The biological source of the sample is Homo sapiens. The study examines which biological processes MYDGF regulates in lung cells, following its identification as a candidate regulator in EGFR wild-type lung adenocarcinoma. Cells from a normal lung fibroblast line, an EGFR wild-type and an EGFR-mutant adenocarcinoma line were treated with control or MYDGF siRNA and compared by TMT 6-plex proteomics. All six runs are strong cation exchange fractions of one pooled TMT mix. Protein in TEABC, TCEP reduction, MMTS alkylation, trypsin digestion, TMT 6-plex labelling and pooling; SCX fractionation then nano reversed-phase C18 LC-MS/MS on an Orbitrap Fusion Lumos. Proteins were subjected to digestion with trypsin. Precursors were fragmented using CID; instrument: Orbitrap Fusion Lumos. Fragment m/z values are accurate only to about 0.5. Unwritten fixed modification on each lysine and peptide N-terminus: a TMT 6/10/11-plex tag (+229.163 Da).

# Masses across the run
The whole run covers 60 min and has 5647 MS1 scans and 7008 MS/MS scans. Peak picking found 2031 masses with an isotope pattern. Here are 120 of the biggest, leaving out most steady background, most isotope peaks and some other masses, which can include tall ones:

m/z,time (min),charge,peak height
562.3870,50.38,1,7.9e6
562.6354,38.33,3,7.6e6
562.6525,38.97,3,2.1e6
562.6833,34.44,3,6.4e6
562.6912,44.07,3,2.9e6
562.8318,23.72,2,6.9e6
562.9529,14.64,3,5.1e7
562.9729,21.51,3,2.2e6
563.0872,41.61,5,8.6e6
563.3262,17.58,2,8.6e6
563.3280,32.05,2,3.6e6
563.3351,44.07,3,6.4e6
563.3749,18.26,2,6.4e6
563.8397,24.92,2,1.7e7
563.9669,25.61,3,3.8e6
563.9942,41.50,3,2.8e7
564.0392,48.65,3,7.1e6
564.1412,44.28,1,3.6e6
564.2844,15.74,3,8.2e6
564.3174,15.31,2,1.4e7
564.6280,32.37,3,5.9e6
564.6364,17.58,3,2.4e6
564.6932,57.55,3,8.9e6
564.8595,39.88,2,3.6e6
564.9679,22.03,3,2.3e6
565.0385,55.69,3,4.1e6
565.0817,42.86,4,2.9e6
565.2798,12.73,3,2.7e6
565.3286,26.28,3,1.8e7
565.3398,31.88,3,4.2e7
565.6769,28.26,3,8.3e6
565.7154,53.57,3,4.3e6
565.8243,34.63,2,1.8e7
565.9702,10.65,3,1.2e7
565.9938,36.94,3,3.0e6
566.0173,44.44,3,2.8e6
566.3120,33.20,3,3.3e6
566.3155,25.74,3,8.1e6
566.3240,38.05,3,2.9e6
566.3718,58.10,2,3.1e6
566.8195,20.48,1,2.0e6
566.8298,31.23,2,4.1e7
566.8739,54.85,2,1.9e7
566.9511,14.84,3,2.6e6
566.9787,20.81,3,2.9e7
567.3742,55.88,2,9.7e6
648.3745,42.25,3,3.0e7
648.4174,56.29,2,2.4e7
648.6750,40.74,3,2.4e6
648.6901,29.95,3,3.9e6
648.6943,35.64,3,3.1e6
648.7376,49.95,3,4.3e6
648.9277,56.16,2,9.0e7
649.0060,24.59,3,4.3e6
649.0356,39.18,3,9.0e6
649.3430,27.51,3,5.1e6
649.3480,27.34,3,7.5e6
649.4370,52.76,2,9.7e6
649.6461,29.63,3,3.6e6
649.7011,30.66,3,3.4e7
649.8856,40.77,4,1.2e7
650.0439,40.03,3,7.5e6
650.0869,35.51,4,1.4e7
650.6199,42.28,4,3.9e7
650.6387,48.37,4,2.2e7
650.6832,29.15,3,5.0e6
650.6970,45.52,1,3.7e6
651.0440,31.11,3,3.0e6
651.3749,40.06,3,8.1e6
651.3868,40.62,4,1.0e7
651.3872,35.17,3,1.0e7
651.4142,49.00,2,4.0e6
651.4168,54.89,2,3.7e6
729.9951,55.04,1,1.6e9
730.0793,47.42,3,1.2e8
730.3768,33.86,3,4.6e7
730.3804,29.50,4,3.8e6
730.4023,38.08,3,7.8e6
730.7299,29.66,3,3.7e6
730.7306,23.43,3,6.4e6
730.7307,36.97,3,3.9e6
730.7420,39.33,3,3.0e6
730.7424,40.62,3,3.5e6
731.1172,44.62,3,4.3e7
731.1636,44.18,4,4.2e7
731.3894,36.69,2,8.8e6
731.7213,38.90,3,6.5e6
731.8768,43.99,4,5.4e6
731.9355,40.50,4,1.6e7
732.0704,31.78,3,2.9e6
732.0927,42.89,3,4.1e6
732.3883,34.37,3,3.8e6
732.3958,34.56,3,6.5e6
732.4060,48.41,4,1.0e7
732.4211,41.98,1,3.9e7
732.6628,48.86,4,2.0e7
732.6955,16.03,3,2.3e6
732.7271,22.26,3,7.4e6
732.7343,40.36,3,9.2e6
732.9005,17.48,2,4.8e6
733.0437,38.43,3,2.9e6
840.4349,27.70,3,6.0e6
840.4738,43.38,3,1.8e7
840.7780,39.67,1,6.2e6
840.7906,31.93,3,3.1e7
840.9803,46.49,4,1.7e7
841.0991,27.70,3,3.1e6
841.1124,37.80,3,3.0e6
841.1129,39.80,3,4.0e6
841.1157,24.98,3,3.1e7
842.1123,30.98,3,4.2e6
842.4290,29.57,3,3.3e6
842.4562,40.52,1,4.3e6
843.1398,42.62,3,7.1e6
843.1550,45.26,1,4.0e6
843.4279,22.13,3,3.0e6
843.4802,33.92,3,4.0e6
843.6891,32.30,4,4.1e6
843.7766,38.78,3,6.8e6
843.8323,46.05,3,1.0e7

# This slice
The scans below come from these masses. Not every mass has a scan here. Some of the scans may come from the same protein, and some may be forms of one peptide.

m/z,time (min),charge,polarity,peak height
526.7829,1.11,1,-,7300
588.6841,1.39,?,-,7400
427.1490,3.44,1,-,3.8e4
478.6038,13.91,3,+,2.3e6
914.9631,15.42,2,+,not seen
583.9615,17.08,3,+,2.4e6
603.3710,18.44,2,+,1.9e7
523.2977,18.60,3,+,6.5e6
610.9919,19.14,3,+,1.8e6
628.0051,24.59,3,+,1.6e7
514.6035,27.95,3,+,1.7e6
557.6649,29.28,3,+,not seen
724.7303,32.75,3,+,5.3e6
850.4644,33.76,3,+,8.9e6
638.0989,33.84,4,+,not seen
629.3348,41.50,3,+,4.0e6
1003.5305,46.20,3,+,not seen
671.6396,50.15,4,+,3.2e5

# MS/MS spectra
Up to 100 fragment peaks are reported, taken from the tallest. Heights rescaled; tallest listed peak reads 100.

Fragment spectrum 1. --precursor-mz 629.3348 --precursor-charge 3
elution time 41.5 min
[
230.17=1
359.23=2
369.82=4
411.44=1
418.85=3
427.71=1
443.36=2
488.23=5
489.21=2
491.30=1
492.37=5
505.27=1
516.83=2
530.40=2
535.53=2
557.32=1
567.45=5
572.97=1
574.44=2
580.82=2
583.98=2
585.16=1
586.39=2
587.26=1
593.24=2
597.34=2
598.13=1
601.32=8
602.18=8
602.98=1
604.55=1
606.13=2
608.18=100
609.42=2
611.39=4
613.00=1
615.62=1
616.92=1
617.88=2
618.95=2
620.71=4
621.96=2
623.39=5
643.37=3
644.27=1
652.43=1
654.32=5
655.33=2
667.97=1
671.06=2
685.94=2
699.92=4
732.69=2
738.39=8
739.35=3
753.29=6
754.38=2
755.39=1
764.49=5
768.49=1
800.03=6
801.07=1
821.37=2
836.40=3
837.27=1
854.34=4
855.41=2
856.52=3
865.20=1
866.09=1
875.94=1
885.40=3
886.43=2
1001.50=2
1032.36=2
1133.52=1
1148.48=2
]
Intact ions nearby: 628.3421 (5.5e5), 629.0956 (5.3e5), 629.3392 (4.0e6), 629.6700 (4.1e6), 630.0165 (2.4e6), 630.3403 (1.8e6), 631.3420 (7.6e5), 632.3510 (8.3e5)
Fragment annotation: y3 (359.23), y4 (488.23), y5 (601.32), y6 (738.39), y6++ (369.82), y7 (885.40), y8 (1032.36), y8++ (516.83), y9++ (567.45), b4 (654.32), b5 (753.29), b6 (854.34), b8 (1148.48), b9++ (643.37), b10++ (699.92), b11++ (764.49), b12++ (800.03), b13++ (856.52), b6-H2O (836.40), b7-H2O++ (492.37), y10-H2O++ or y10-NH3++ (608.18), y4 M+1 (489.21), b4 M+1 (655.33), y6 M+1 (739.35), b5 M+1 (754.38), b6-H2O M+1 (837.27), b6 M+1 (855.41), y7 M+1 (886.43)
Putative peptide: GFGYVTFM[+15.9949]HLEALR
Assignment confidence: confident
Runners-up: none found
Source protein: TNF receptor-associated factor 6 (TRAF6, Q9Y4K3)

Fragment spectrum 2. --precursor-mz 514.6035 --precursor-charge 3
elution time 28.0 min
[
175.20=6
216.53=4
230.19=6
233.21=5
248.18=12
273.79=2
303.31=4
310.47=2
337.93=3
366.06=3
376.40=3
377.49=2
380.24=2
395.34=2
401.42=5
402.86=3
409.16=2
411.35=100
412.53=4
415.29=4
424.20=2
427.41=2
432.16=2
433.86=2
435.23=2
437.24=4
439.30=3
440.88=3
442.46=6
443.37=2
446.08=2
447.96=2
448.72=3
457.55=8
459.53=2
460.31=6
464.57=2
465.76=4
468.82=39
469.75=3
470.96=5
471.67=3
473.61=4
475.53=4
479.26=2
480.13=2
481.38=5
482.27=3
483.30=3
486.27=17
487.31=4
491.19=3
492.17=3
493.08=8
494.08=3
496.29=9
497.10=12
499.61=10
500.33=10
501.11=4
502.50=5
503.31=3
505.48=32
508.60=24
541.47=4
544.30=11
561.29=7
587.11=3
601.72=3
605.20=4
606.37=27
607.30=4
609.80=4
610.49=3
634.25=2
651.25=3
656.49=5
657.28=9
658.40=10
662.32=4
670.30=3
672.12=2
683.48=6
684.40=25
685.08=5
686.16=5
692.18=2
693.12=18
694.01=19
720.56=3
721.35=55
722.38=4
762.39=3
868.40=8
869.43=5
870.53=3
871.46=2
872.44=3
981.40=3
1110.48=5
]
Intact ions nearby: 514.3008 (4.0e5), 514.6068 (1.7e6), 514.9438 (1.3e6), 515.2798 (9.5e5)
Fragment annotation: y1 (175.20), y4 (561.29), y6++ (411.35), y7++ (468.82), b4 (721.35), b5 (868.40), b6 (981.40), b7 (1110.48), b9++ (684.40), y3-NH3 (415.29), y4-NH3 (544.30), y5-NH3 (657.28), b3 or b8++ (606.37), precursor-H2O+++ (508.60), b4 M+1 (722.38), b5 M+1 (869.43)
Putative peptide: FNDDFIETRR
Assignment confidence: confident
Runners-up: none found
Source protein: Sorting nexin-7 (SNX7, Q9UNH6)

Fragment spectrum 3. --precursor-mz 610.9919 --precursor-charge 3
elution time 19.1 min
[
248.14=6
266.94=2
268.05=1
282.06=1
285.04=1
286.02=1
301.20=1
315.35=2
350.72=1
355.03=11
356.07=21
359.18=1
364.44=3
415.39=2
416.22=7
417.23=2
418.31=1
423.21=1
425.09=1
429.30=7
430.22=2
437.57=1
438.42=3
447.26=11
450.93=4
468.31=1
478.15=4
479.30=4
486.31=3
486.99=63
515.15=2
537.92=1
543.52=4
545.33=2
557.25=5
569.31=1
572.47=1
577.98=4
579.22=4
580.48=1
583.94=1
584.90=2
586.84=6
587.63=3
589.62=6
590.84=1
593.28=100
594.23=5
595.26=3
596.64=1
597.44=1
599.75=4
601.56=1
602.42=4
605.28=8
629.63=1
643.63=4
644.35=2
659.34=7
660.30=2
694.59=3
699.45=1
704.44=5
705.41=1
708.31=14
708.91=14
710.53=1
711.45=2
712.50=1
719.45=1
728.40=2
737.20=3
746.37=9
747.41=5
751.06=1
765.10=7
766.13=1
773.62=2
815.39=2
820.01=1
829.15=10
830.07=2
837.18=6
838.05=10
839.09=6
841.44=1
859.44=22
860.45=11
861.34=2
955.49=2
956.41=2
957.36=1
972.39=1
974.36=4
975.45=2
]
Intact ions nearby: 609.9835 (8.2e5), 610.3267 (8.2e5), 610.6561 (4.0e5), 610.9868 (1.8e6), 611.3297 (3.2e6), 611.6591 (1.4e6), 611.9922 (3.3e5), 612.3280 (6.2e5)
Fragment annotation: y3 (416.22), y4 (545.33), y6 (659.34), y7 (746.37), y8 (859.44), y9 (974.36), b2 (515.15), b6++ (486.99), b8++ (586.84), b11++ (708.31), b12++ (765.10), b13++ (829.15), b6-NH3 (955.49), y11-NH3++ or y11-H2O++ (593.28), precursor-H2O+++ (605.28), y3 M+1 (417.23), y6 M+1 (660.30), y7 M+1 (747.41), y8 M+1 (860.45), b6-NH3 M+1 (956.41), y9 M+1 (975.45)
Putative peptide: ERNVEDLSGGELQR
Assignment confidence: confident
Runners-up: none found
Source protein: ATP-binding cassette sub-family E member 1 (ABCE1, P61221)

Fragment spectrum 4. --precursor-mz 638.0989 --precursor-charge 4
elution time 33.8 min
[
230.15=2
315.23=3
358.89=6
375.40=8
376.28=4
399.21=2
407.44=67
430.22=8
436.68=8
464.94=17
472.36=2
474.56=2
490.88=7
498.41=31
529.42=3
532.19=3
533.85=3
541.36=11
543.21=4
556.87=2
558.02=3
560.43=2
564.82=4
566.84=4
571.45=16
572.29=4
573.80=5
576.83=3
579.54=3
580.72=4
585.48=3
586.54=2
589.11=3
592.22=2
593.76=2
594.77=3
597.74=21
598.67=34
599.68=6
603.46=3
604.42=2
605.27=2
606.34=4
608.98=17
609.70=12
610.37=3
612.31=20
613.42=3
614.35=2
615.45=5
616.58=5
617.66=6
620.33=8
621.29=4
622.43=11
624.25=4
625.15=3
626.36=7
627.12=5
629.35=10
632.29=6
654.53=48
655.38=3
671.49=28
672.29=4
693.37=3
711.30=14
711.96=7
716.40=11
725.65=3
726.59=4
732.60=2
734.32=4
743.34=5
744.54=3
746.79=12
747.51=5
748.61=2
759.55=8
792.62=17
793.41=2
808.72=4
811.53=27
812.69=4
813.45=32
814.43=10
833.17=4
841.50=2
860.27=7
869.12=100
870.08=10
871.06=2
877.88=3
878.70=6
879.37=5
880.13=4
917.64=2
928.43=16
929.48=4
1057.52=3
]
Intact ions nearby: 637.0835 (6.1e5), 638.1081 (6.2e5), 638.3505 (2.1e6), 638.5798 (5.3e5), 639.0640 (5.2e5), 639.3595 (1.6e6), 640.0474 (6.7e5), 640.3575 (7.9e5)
Fragment annotation: y4 (472.36), y6 (716.40), y7 (813.45), y7++ (407.44), y8 (928.43), y8++ (464.94), y9 (1057.52), b5++ (541.36), b6++ (597.74), b7++ (654.53), b8++ (711.30), b9++ (746.79), b10++ (811.53), b11++ (869.12), y7 M+1 (814.43), y8 M+1 (929.48)
Putative peptide: DDYKTLINAEDPPM[+15.9949]VVVR
Assignment confidence: confident
Runners-up: none found
Source protein: Ras GTPase-activating-like protein IQGAP1 (IQGAP1, P46940)

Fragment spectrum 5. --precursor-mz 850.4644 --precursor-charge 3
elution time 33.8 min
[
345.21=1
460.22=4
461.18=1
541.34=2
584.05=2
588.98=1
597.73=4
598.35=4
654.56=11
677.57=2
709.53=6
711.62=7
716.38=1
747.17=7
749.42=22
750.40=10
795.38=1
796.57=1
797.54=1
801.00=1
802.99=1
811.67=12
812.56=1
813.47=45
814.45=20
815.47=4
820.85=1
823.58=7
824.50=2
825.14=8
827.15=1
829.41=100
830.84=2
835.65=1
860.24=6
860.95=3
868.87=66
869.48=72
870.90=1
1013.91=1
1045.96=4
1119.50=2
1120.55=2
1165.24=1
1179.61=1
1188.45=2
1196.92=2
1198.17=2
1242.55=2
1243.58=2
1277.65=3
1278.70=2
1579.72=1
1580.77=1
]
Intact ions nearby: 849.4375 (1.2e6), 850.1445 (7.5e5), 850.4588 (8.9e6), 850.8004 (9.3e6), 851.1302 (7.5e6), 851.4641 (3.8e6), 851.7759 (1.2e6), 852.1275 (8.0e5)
Same neutral mass as scan 4, in a different charge state and at about the same time. The peaks in common include that scan's b5++, b6++, b7++, b8++, b9++, b10++, b11++ and y7.
Fragment annotation: y7 (813.47), y16++ (1045.96), b2 (460.22), b5++ (541.34), b6++ (597.73), b7++ (654.56), b8++ (711.62), b9++ (747.17), b10++ (811.67), b11++ (868.87), b11-H2O++ (860.24), b2 M+1 (461.18), y7 M+1 (814.45)
Putative peptide: DDYKTLINAEDPPM[+15.9949]VVVR
Assignment confidence: confident
Runners-up: none found
Source protein: Ras GTPase-activating-like protein IQGAP1 (IQGAP1, P46940)

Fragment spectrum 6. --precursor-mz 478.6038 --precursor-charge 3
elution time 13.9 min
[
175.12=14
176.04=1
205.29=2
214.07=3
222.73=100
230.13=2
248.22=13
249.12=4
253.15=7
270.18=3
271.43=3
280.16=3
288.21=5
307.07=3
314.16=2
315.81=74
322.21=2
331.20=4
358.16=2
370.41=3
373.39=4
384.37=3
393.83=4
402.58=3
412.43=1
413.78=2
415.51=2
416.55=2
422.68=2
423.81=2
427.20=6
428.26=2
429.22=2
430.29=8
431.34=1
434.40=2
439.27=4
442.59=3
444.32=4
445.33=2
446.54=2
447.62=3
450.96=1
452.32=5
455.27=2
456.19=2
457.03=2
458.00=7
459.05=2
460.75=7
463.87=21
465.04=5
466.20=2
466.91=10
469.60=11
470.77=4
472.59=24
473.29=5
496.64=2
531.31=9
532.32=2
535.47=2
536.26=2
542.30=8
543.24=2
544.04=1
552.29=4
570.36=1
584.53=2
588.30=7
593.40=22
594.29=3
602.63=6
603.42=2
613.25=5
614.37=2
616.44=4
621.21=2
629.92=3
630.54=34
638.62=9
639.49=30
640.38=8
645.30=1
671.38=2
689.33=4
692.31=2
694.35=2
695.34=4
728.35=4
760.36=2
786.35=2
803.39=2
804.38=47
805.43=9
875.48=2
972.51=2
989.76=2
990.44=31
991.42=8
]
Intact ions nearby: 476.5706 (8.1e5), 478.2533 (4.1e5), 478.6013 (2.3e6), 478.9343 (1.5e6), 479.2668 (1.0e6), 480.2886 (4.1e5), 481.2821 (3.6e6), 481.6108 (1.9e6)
Fragment annotation: y1 (175.12), y3 (444.32), y3++ (222.73), y5++ (315.81), y8++ (452.32), b2 (430.29), b3 (531.31), b4 (588.30), b5 (689.33), b6 (804.38), b7 (875.48), b8 (990.44), b10++ (630.54), y2-NH3 (314.16), y4-NH3 (542.30), precursor-H2O+++ (472.59), b2 M+1 (431.34), y3 M+1 (445.33), b3 M+1 (532.32), y4-NH3 M+1 (543.24), b6 M+1 (805.43), b8 M+1 (991.42)
Putative peptide: TVTGTDADLRR
Assignment confidence: confident
Runners-up: none found
Source protein: Transcription initiation factor TFIID subunit 1-like (TAF1L, Q8IZX4) (or a close relative)

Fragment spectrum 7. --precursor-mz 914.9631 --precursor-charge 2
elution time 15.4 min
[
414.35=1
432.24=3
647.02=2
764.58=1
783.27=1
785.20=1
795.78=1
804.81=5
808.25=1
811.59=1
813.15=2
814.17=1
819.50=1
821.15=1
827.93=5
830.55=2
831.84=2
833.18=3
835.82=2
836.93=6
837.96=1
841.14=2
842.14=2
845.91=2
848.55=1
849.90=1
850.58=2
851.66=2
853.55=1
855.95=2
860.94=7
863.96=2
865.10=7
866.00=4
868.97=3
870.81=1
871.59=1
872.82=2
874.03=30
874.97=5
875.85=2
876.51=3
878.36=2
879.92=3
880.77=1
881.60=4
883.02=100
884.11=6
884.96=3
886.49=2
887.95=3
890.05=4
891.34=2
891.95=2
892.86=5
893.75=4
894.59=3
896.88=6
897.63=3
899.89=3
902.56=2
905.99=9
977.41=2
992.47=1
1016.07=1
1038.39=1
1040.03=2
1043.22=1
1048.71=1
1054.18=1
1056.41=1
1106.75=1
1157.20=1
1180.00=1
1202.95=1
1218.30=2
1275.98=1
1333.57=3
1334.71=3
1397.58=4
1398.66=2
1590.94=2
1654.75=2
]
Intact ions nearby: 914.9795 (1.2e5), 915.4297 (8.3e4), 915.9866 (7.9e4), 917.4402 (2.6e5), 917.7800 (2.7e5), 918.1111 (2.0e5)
Fragment annotation: y3 (432.24), b11 (1397.58), b13 (1654.75), y12-H2O (1333.57), precursor-H2O++ (905.99), b11 M+1 (1398.66)
Putative peptide: TM[+15.9949]GYSVTAPEDTRR
Assignment confidence: probable
Runners-up: none found
Source protein: Phosphomannomutase 2 (PMM2, O15305)

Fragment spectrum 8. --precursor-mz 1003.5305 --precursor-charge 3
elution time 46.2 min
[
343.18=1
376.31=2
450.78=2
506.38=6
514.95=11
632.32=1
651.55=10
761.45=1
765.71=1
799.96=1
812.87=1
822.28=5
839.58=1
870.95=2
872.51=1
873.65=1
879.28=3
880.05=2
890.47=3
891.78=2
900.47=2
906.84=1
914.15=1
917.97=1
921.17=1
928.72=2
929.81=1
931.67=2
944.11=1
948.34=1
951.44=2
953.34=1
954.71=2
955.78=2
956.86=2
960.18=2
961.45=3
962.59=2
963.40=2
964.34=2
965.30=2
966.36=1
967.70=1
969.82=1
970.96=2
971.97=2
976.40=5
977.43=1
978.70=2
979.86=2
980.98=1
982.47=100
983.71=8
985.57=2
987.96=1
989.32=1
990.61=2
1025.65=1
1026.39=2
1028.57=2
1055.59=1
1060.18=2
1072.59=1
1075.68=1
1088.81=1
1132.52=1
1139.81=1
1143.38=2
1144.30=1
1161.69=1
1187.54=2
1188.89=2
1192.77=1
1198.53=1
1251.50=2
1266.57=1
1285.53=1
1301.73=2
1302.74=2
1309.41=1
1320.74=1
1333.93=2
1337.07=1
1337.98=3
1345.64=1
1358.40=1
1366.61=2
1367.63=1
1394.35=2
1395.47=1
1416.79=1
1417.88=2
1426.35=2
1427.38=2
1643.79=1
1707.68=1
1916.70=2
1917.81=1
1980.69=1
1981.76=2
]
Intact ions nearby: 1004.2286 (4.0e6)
Fragment annotation: y6 (900.47), y7 (1028.57), y7++ (514.95), y10 (1301.73), y10++ (651.55), y13++ (822.28), y14++ (879.28), y22++ (1333.93), b6 (890.47), a7 (961.45), y10 M+1 (1302.74)
Putative peptide: LAFAEEVM[+15.9949]DDILDSADQPLTGRK
Assignment confidence: confident
Runners-up: none found
Source protein: DNA-directed RNA polymerase, mitochondrial (POLRMT, O00411)

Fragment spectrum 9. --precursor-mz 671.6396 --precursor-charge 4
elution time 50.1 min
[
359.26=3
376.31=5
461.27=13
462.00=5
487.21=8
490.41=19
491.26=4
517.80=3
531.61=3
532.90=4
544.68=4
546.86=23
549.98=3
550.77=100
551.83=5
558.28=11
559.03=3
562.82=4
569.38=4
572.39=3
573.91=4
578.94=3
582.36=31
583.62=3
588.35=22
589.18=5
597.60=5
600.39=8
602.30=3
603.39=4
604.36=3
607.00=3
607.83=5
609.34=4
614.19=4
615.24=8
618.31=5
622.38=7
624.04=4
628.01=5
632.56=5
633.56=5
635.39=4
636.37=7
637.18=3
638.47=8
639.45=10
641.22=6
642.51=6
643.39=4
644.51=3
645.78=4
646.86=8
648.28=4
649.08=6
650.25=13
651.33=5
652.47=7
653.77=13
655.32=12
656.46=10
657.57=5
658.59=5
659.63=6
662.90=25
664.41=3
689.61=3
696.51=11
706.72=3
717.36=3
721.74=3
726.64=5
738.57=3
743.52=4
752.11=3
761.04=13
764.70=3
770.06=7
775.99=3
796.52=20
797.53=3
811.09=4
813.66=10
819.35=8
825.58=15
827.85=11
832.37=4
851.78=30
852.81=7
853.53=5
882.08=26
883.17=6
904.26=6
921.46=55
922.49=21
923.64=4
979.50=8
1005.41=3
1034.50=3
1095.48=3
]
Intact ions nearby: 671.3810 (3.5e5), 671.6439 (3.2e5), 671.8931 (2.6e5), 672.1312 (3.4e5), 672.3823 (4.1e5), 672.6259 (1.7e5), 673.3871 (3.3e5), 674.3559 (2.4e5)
Fragment annotation: y8 (921.46), y8++ (461.27), y9 (1034.50), y10++ (696.51), y11++ (761.04), y12++ (796.52), b5 (717.36), b6 (832.37), b7 (979.50), b8++ (546.86), b9++ (582.36), b11++ (825.58), b12++ (882.08), b18+++ (813.66), b19+++ (851.78), b2 or b7++ (490.41), y8 M+1 (922.49)
Putative peptide: IFGGLDM[+15.9949]LAEKLPNLTHLNL
Assignment confidence: confident
Runners-up: none found
Source protein: Acidic leucine-rich nuclear phosphoprotein 32 family member B (ANP32B, Q92688)

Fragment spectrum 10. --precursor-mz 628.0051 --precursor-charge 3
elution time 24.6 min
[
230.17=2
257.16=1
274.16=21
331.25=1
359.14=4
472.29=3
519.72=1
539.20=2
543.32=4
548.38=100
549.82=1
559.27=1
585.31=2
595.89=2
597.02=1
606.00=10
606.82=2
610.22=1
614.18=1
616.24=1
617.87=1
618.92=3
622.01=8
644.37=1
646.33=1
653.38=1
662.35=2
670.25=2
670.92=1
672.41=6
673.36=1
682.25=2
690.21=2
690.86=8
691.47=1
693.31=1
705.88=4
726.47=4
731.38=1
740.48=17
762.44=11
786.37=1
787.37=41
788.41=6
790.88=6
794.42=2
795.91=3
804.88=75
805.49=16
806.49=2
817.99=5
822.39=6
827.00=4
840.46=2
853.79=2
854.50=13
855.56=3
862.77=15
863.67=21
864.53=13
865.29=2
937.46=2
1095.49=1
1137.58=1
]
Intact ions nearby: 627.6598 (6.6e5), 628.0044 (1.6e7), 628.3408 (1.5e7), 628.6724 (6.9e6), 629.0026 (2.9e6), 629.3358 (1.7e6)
Fragment annotation: y9++ (548.38), y10++ (606.00), b3 (543.32), b13++ (854.50), precursor-H2O+++ (622.01)
Putative peptide: SLIQDGYM[+15.9949]ALLEQR
Assignment confidence: likely
Runners-up: none found
Source protein: E3 ubiquitin-protein ligase TTC3 (TTC3, P53804), if the peptide is right

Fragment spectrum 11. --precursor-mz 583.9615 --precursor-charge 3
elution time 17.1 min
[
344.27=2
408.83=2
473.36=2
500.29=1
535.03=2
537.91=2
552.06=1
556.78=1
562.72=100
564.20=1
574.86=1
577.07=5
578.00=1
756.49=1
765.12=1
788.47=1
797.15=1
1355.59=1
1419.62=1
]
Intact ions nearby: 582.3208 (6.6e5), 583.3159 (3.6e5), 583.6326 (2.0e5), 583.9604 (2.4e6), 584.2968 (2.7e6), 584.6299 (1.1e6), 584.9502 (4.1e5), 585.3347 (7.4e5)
Fragment annotation: b11 (1419.62)
Putative peptide: M[+15.9949]LGEEEEAVGERR
Assignment confidence: probable
Runners-up: none found
Source protein: Serine/threonine-protein kinase TAO2 (TAOK2, Q9UL54)

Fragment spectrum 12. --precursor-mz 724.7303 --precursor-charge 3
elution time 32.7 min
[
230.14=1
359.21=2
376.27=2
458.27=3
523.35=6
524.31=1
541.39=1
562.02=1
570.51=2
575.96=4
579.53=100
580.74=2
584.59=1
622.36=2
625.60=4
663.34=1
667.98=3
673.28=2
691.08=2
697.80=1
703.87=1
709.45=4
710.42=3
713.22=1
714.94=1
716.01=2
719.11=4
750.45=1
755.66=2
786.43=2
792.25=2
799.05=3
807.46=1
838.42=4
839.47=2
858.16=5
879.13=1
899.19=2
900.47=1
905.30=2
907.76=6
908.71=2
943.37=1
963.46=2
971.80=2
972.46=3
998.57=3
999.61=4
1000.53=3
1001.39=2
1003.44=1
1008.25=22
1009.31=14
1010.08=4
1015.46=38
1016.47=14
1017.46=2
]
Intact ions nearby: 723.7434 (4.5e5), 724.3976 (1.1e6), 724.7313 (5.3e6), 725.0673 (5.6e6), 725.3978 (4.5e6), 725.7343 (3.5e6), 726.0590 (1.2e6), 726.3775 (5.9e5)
Fragment annotation: y2 (523.35), y4 (709.45), y5 (838.42), y7++ (579.53), y12++ (858.16), y13++ (907.76), b2 (458.27), b4 (673.28), b5 (786.43), b7 (1015.46), b9++ (667.98), y2 M+1 (524.31), y5 M+1 (839.47), b7 M+1 (1016.47)
Putative peptide: EVTNLNDYRESVFK
Assignment confidence: confident
Runners-up: none found
Source protein: Acidic leucine-rich nuclear phosphoprotein 32 family member B (ANP32B, Q92688)

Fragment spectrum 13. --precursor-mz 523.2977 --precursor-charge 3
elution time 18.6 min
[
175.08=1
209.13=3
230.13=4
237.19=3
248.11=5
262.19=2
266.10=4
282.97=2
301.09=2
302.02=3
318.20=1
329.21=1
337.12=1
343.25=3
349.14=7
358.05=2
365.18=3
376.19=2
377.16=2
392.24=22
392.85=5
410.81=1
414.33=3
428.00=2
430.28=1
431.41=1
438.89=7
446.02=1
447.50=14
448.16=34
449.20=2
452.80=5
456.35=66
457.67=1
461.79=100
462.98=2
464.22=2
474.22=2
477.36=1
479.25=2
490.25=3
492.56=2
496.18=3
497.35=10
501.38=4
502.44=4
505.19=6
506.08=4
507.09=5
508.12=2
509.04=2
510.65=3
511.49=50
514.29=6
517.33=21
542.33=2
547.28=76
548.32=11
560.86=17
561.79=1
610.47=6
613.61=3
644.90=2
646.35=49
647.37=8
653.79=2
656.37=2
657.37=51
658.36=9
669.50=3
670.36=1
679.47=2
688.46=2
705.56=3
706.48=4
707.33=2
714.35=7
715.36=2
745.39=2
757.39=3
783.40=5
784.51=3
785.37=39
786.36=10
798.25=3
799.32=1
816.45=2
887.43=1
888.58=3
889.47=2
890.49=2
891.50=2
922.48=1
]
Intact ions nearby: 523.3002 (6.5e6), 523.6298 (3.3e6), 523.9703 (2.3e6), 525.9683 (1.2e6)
Fragment annotation: y3 (349.14), y4 (448.16), y5 (547.28), y6 (646.35), y7 (783.40), y7++ (392.24), y9++ (456.35), b1 (343.25), b2 (414.33), b4 (657.37), b5 (714.35), b6 (785.37), b7++ (461.79), b8++ (511.49), b9++ (560.86), y9-H2O++ (447.50), precursor-H2O+++ (517.33), y4 M+1 (449.20), y5 M+1 (548.32), y6 M+1 (647.37), b4 M+1 (658.36), b5 M+1 (715.36), y7 M+1 (784.51), b6 M+1 (786.36)
Putative peptide: LAQDGAHVVVSSR
Assignment confidence: confident
Runners-up: none found
Source protein: Dehydrogenase/reductase SDR family member 4 (DHRS4, Q9BTZ2)

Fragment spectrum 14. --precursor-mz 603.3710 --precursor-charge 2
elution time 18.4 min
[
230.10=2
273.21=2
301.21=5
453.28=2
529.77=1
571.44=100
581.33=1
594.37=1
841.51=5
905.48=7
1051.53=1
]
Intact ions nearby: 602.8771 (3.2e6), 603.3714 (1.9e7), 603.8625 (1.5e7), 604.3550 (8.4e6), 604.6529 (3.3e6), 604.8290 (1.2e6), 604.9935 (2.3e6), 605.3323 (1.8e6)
Fragment annotation: y6 (905.48), y6++ (453.28), b1 (301.21), a1 (273.21)
Putative peptide: APALM[+15.9949]TK
Assignment confidence: possible
Runners-up: none found
Source protein: Dehydrogenase/reductase SDR family member 4 (DHRS4, Q9BTZ2) (or a close relative), if the peptide is right

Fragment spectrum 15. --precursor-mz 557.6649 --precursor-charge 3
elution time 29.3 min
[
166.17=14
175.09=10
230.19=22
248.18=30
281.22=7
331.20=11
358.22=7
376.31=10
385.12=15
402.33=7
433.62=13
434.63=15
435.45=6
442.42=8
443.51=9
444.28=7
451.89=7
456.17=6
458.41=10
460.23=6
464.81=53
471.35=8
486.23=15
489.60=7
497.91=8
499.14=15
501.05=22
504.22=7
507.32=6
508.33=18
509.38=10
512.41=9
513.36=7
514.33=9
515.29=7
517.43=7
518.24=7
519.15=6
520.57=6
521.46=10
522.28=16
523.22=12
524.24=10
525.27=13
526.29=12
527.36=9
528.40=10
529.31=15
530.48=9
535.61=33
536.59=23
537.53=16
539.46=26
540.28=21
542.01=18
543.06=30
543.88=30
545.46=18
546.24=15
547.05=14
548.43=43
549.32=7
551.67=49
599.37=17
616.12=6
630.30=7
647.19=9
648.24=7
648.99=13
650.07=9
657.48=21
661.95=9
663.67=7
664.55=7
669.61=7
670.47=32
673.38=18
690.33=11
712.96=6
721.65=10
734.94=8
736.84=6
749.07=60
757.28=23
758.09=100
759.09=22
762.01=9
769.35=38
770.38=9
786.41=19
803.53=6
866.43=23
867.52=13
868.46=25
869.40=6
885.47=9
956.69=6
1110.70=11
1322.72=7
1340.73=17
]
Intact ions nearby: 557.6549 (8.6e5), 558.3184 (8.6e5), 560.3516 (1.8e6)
Fragment annotation: y1 (175.09), y2 (331.20), y2++ (166.17), y3 (460.23), y4++ (281.22), y5 (690.33), y6 (803.53), y6++ (402.33), y7++ (451.89), y12++ (657.48), b1 (358.22), b3 (486.23), b4 (599.37), b5 (670.47), b6 (769.35), b6++ (385.12), b7 (868.46), b7++ (434.63), b9 (1110.70), b11 (1340.73), b12++ (749.07), b6-H2O++ (376.31), b11-H2O (1322.72), b11-H2O++ (661.95), precursor-H2O+++ (551.67), b6 M+1 (770.38), b7 M+1 (869.40)
Putative peptide: QAGLAVVLETERR
Assignment confidence: confident
Runners-up: none found
Source protein: Zinc finger protein 318 (ZNF318, Q5VUA4)

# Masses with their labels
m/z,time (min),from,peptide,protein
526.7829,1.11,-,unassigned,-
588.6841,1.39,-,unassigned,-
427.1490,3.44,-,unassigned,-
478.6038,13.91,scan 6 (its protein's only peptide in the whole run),TVTGTDADLRR,TAF1L (or a close relative) (rests on one peptide)
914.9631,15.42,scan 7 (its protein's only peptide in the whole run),TM[+15.9949]GYSVTAPEDTRR,PMM2 (rests on one peptide)
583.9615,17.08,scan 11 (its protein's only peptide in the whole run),M[+15.9949]LGEEEEAVGERR,TAOK2 (rests on one peptide)
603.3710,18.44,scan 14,APALM[+15.9949]TK (uncertain),"DHRS4 (or a close relative), if the peptide is right"
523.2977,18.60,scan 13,LAQDGAHVVVSSR,DHRS4
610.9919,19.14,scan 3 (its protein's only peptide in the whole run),ERNVEDLSGGELQR,ABCE1 (rests on one peptide)
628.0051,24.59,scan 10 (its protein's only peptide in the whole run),SLIQDGYM[+15.9949]ALLEQR (uncertain),"TTC3, if the peptide is right (rests on one peptide)"
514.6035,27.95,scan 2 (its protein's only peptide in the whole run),FNDDFIETRR,SNX7 (rests on one peptide)
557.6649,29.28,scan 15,QAGLAVVLETERR,ZNF318
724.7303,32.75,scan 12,EVTNLNDYRESVFK,ANP32B
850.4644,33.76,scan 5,DDYKTLINAEDPPM[+15.9949]VVVR,IQGAP1
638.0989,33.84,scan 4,DDYKTLINAEDPPM[+15.9949]VVVR,IQGAP1
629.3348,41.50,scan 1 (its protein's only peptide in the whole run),GFGYVTFM[+15.9949]HLEALR,TRAF6 (rests on one peptide)
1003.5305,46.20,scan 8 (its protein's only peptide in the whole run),LAFAEEVM[+15.9949]DDILDSADQPLTGRK,POLRMT (rests on one peptide)
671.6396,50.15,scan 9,IFGGLDM[+15.9949]LAEKLPNLTHLNL,ANP32B

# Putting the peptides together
- Scans 9 and 12: 2 peptides of Acidic leucine-rich nuclear phosphoprotein 32 family member B (ANP32B, Q92688). These scans cover residues 76-95 and 124-137 of its 251 residues.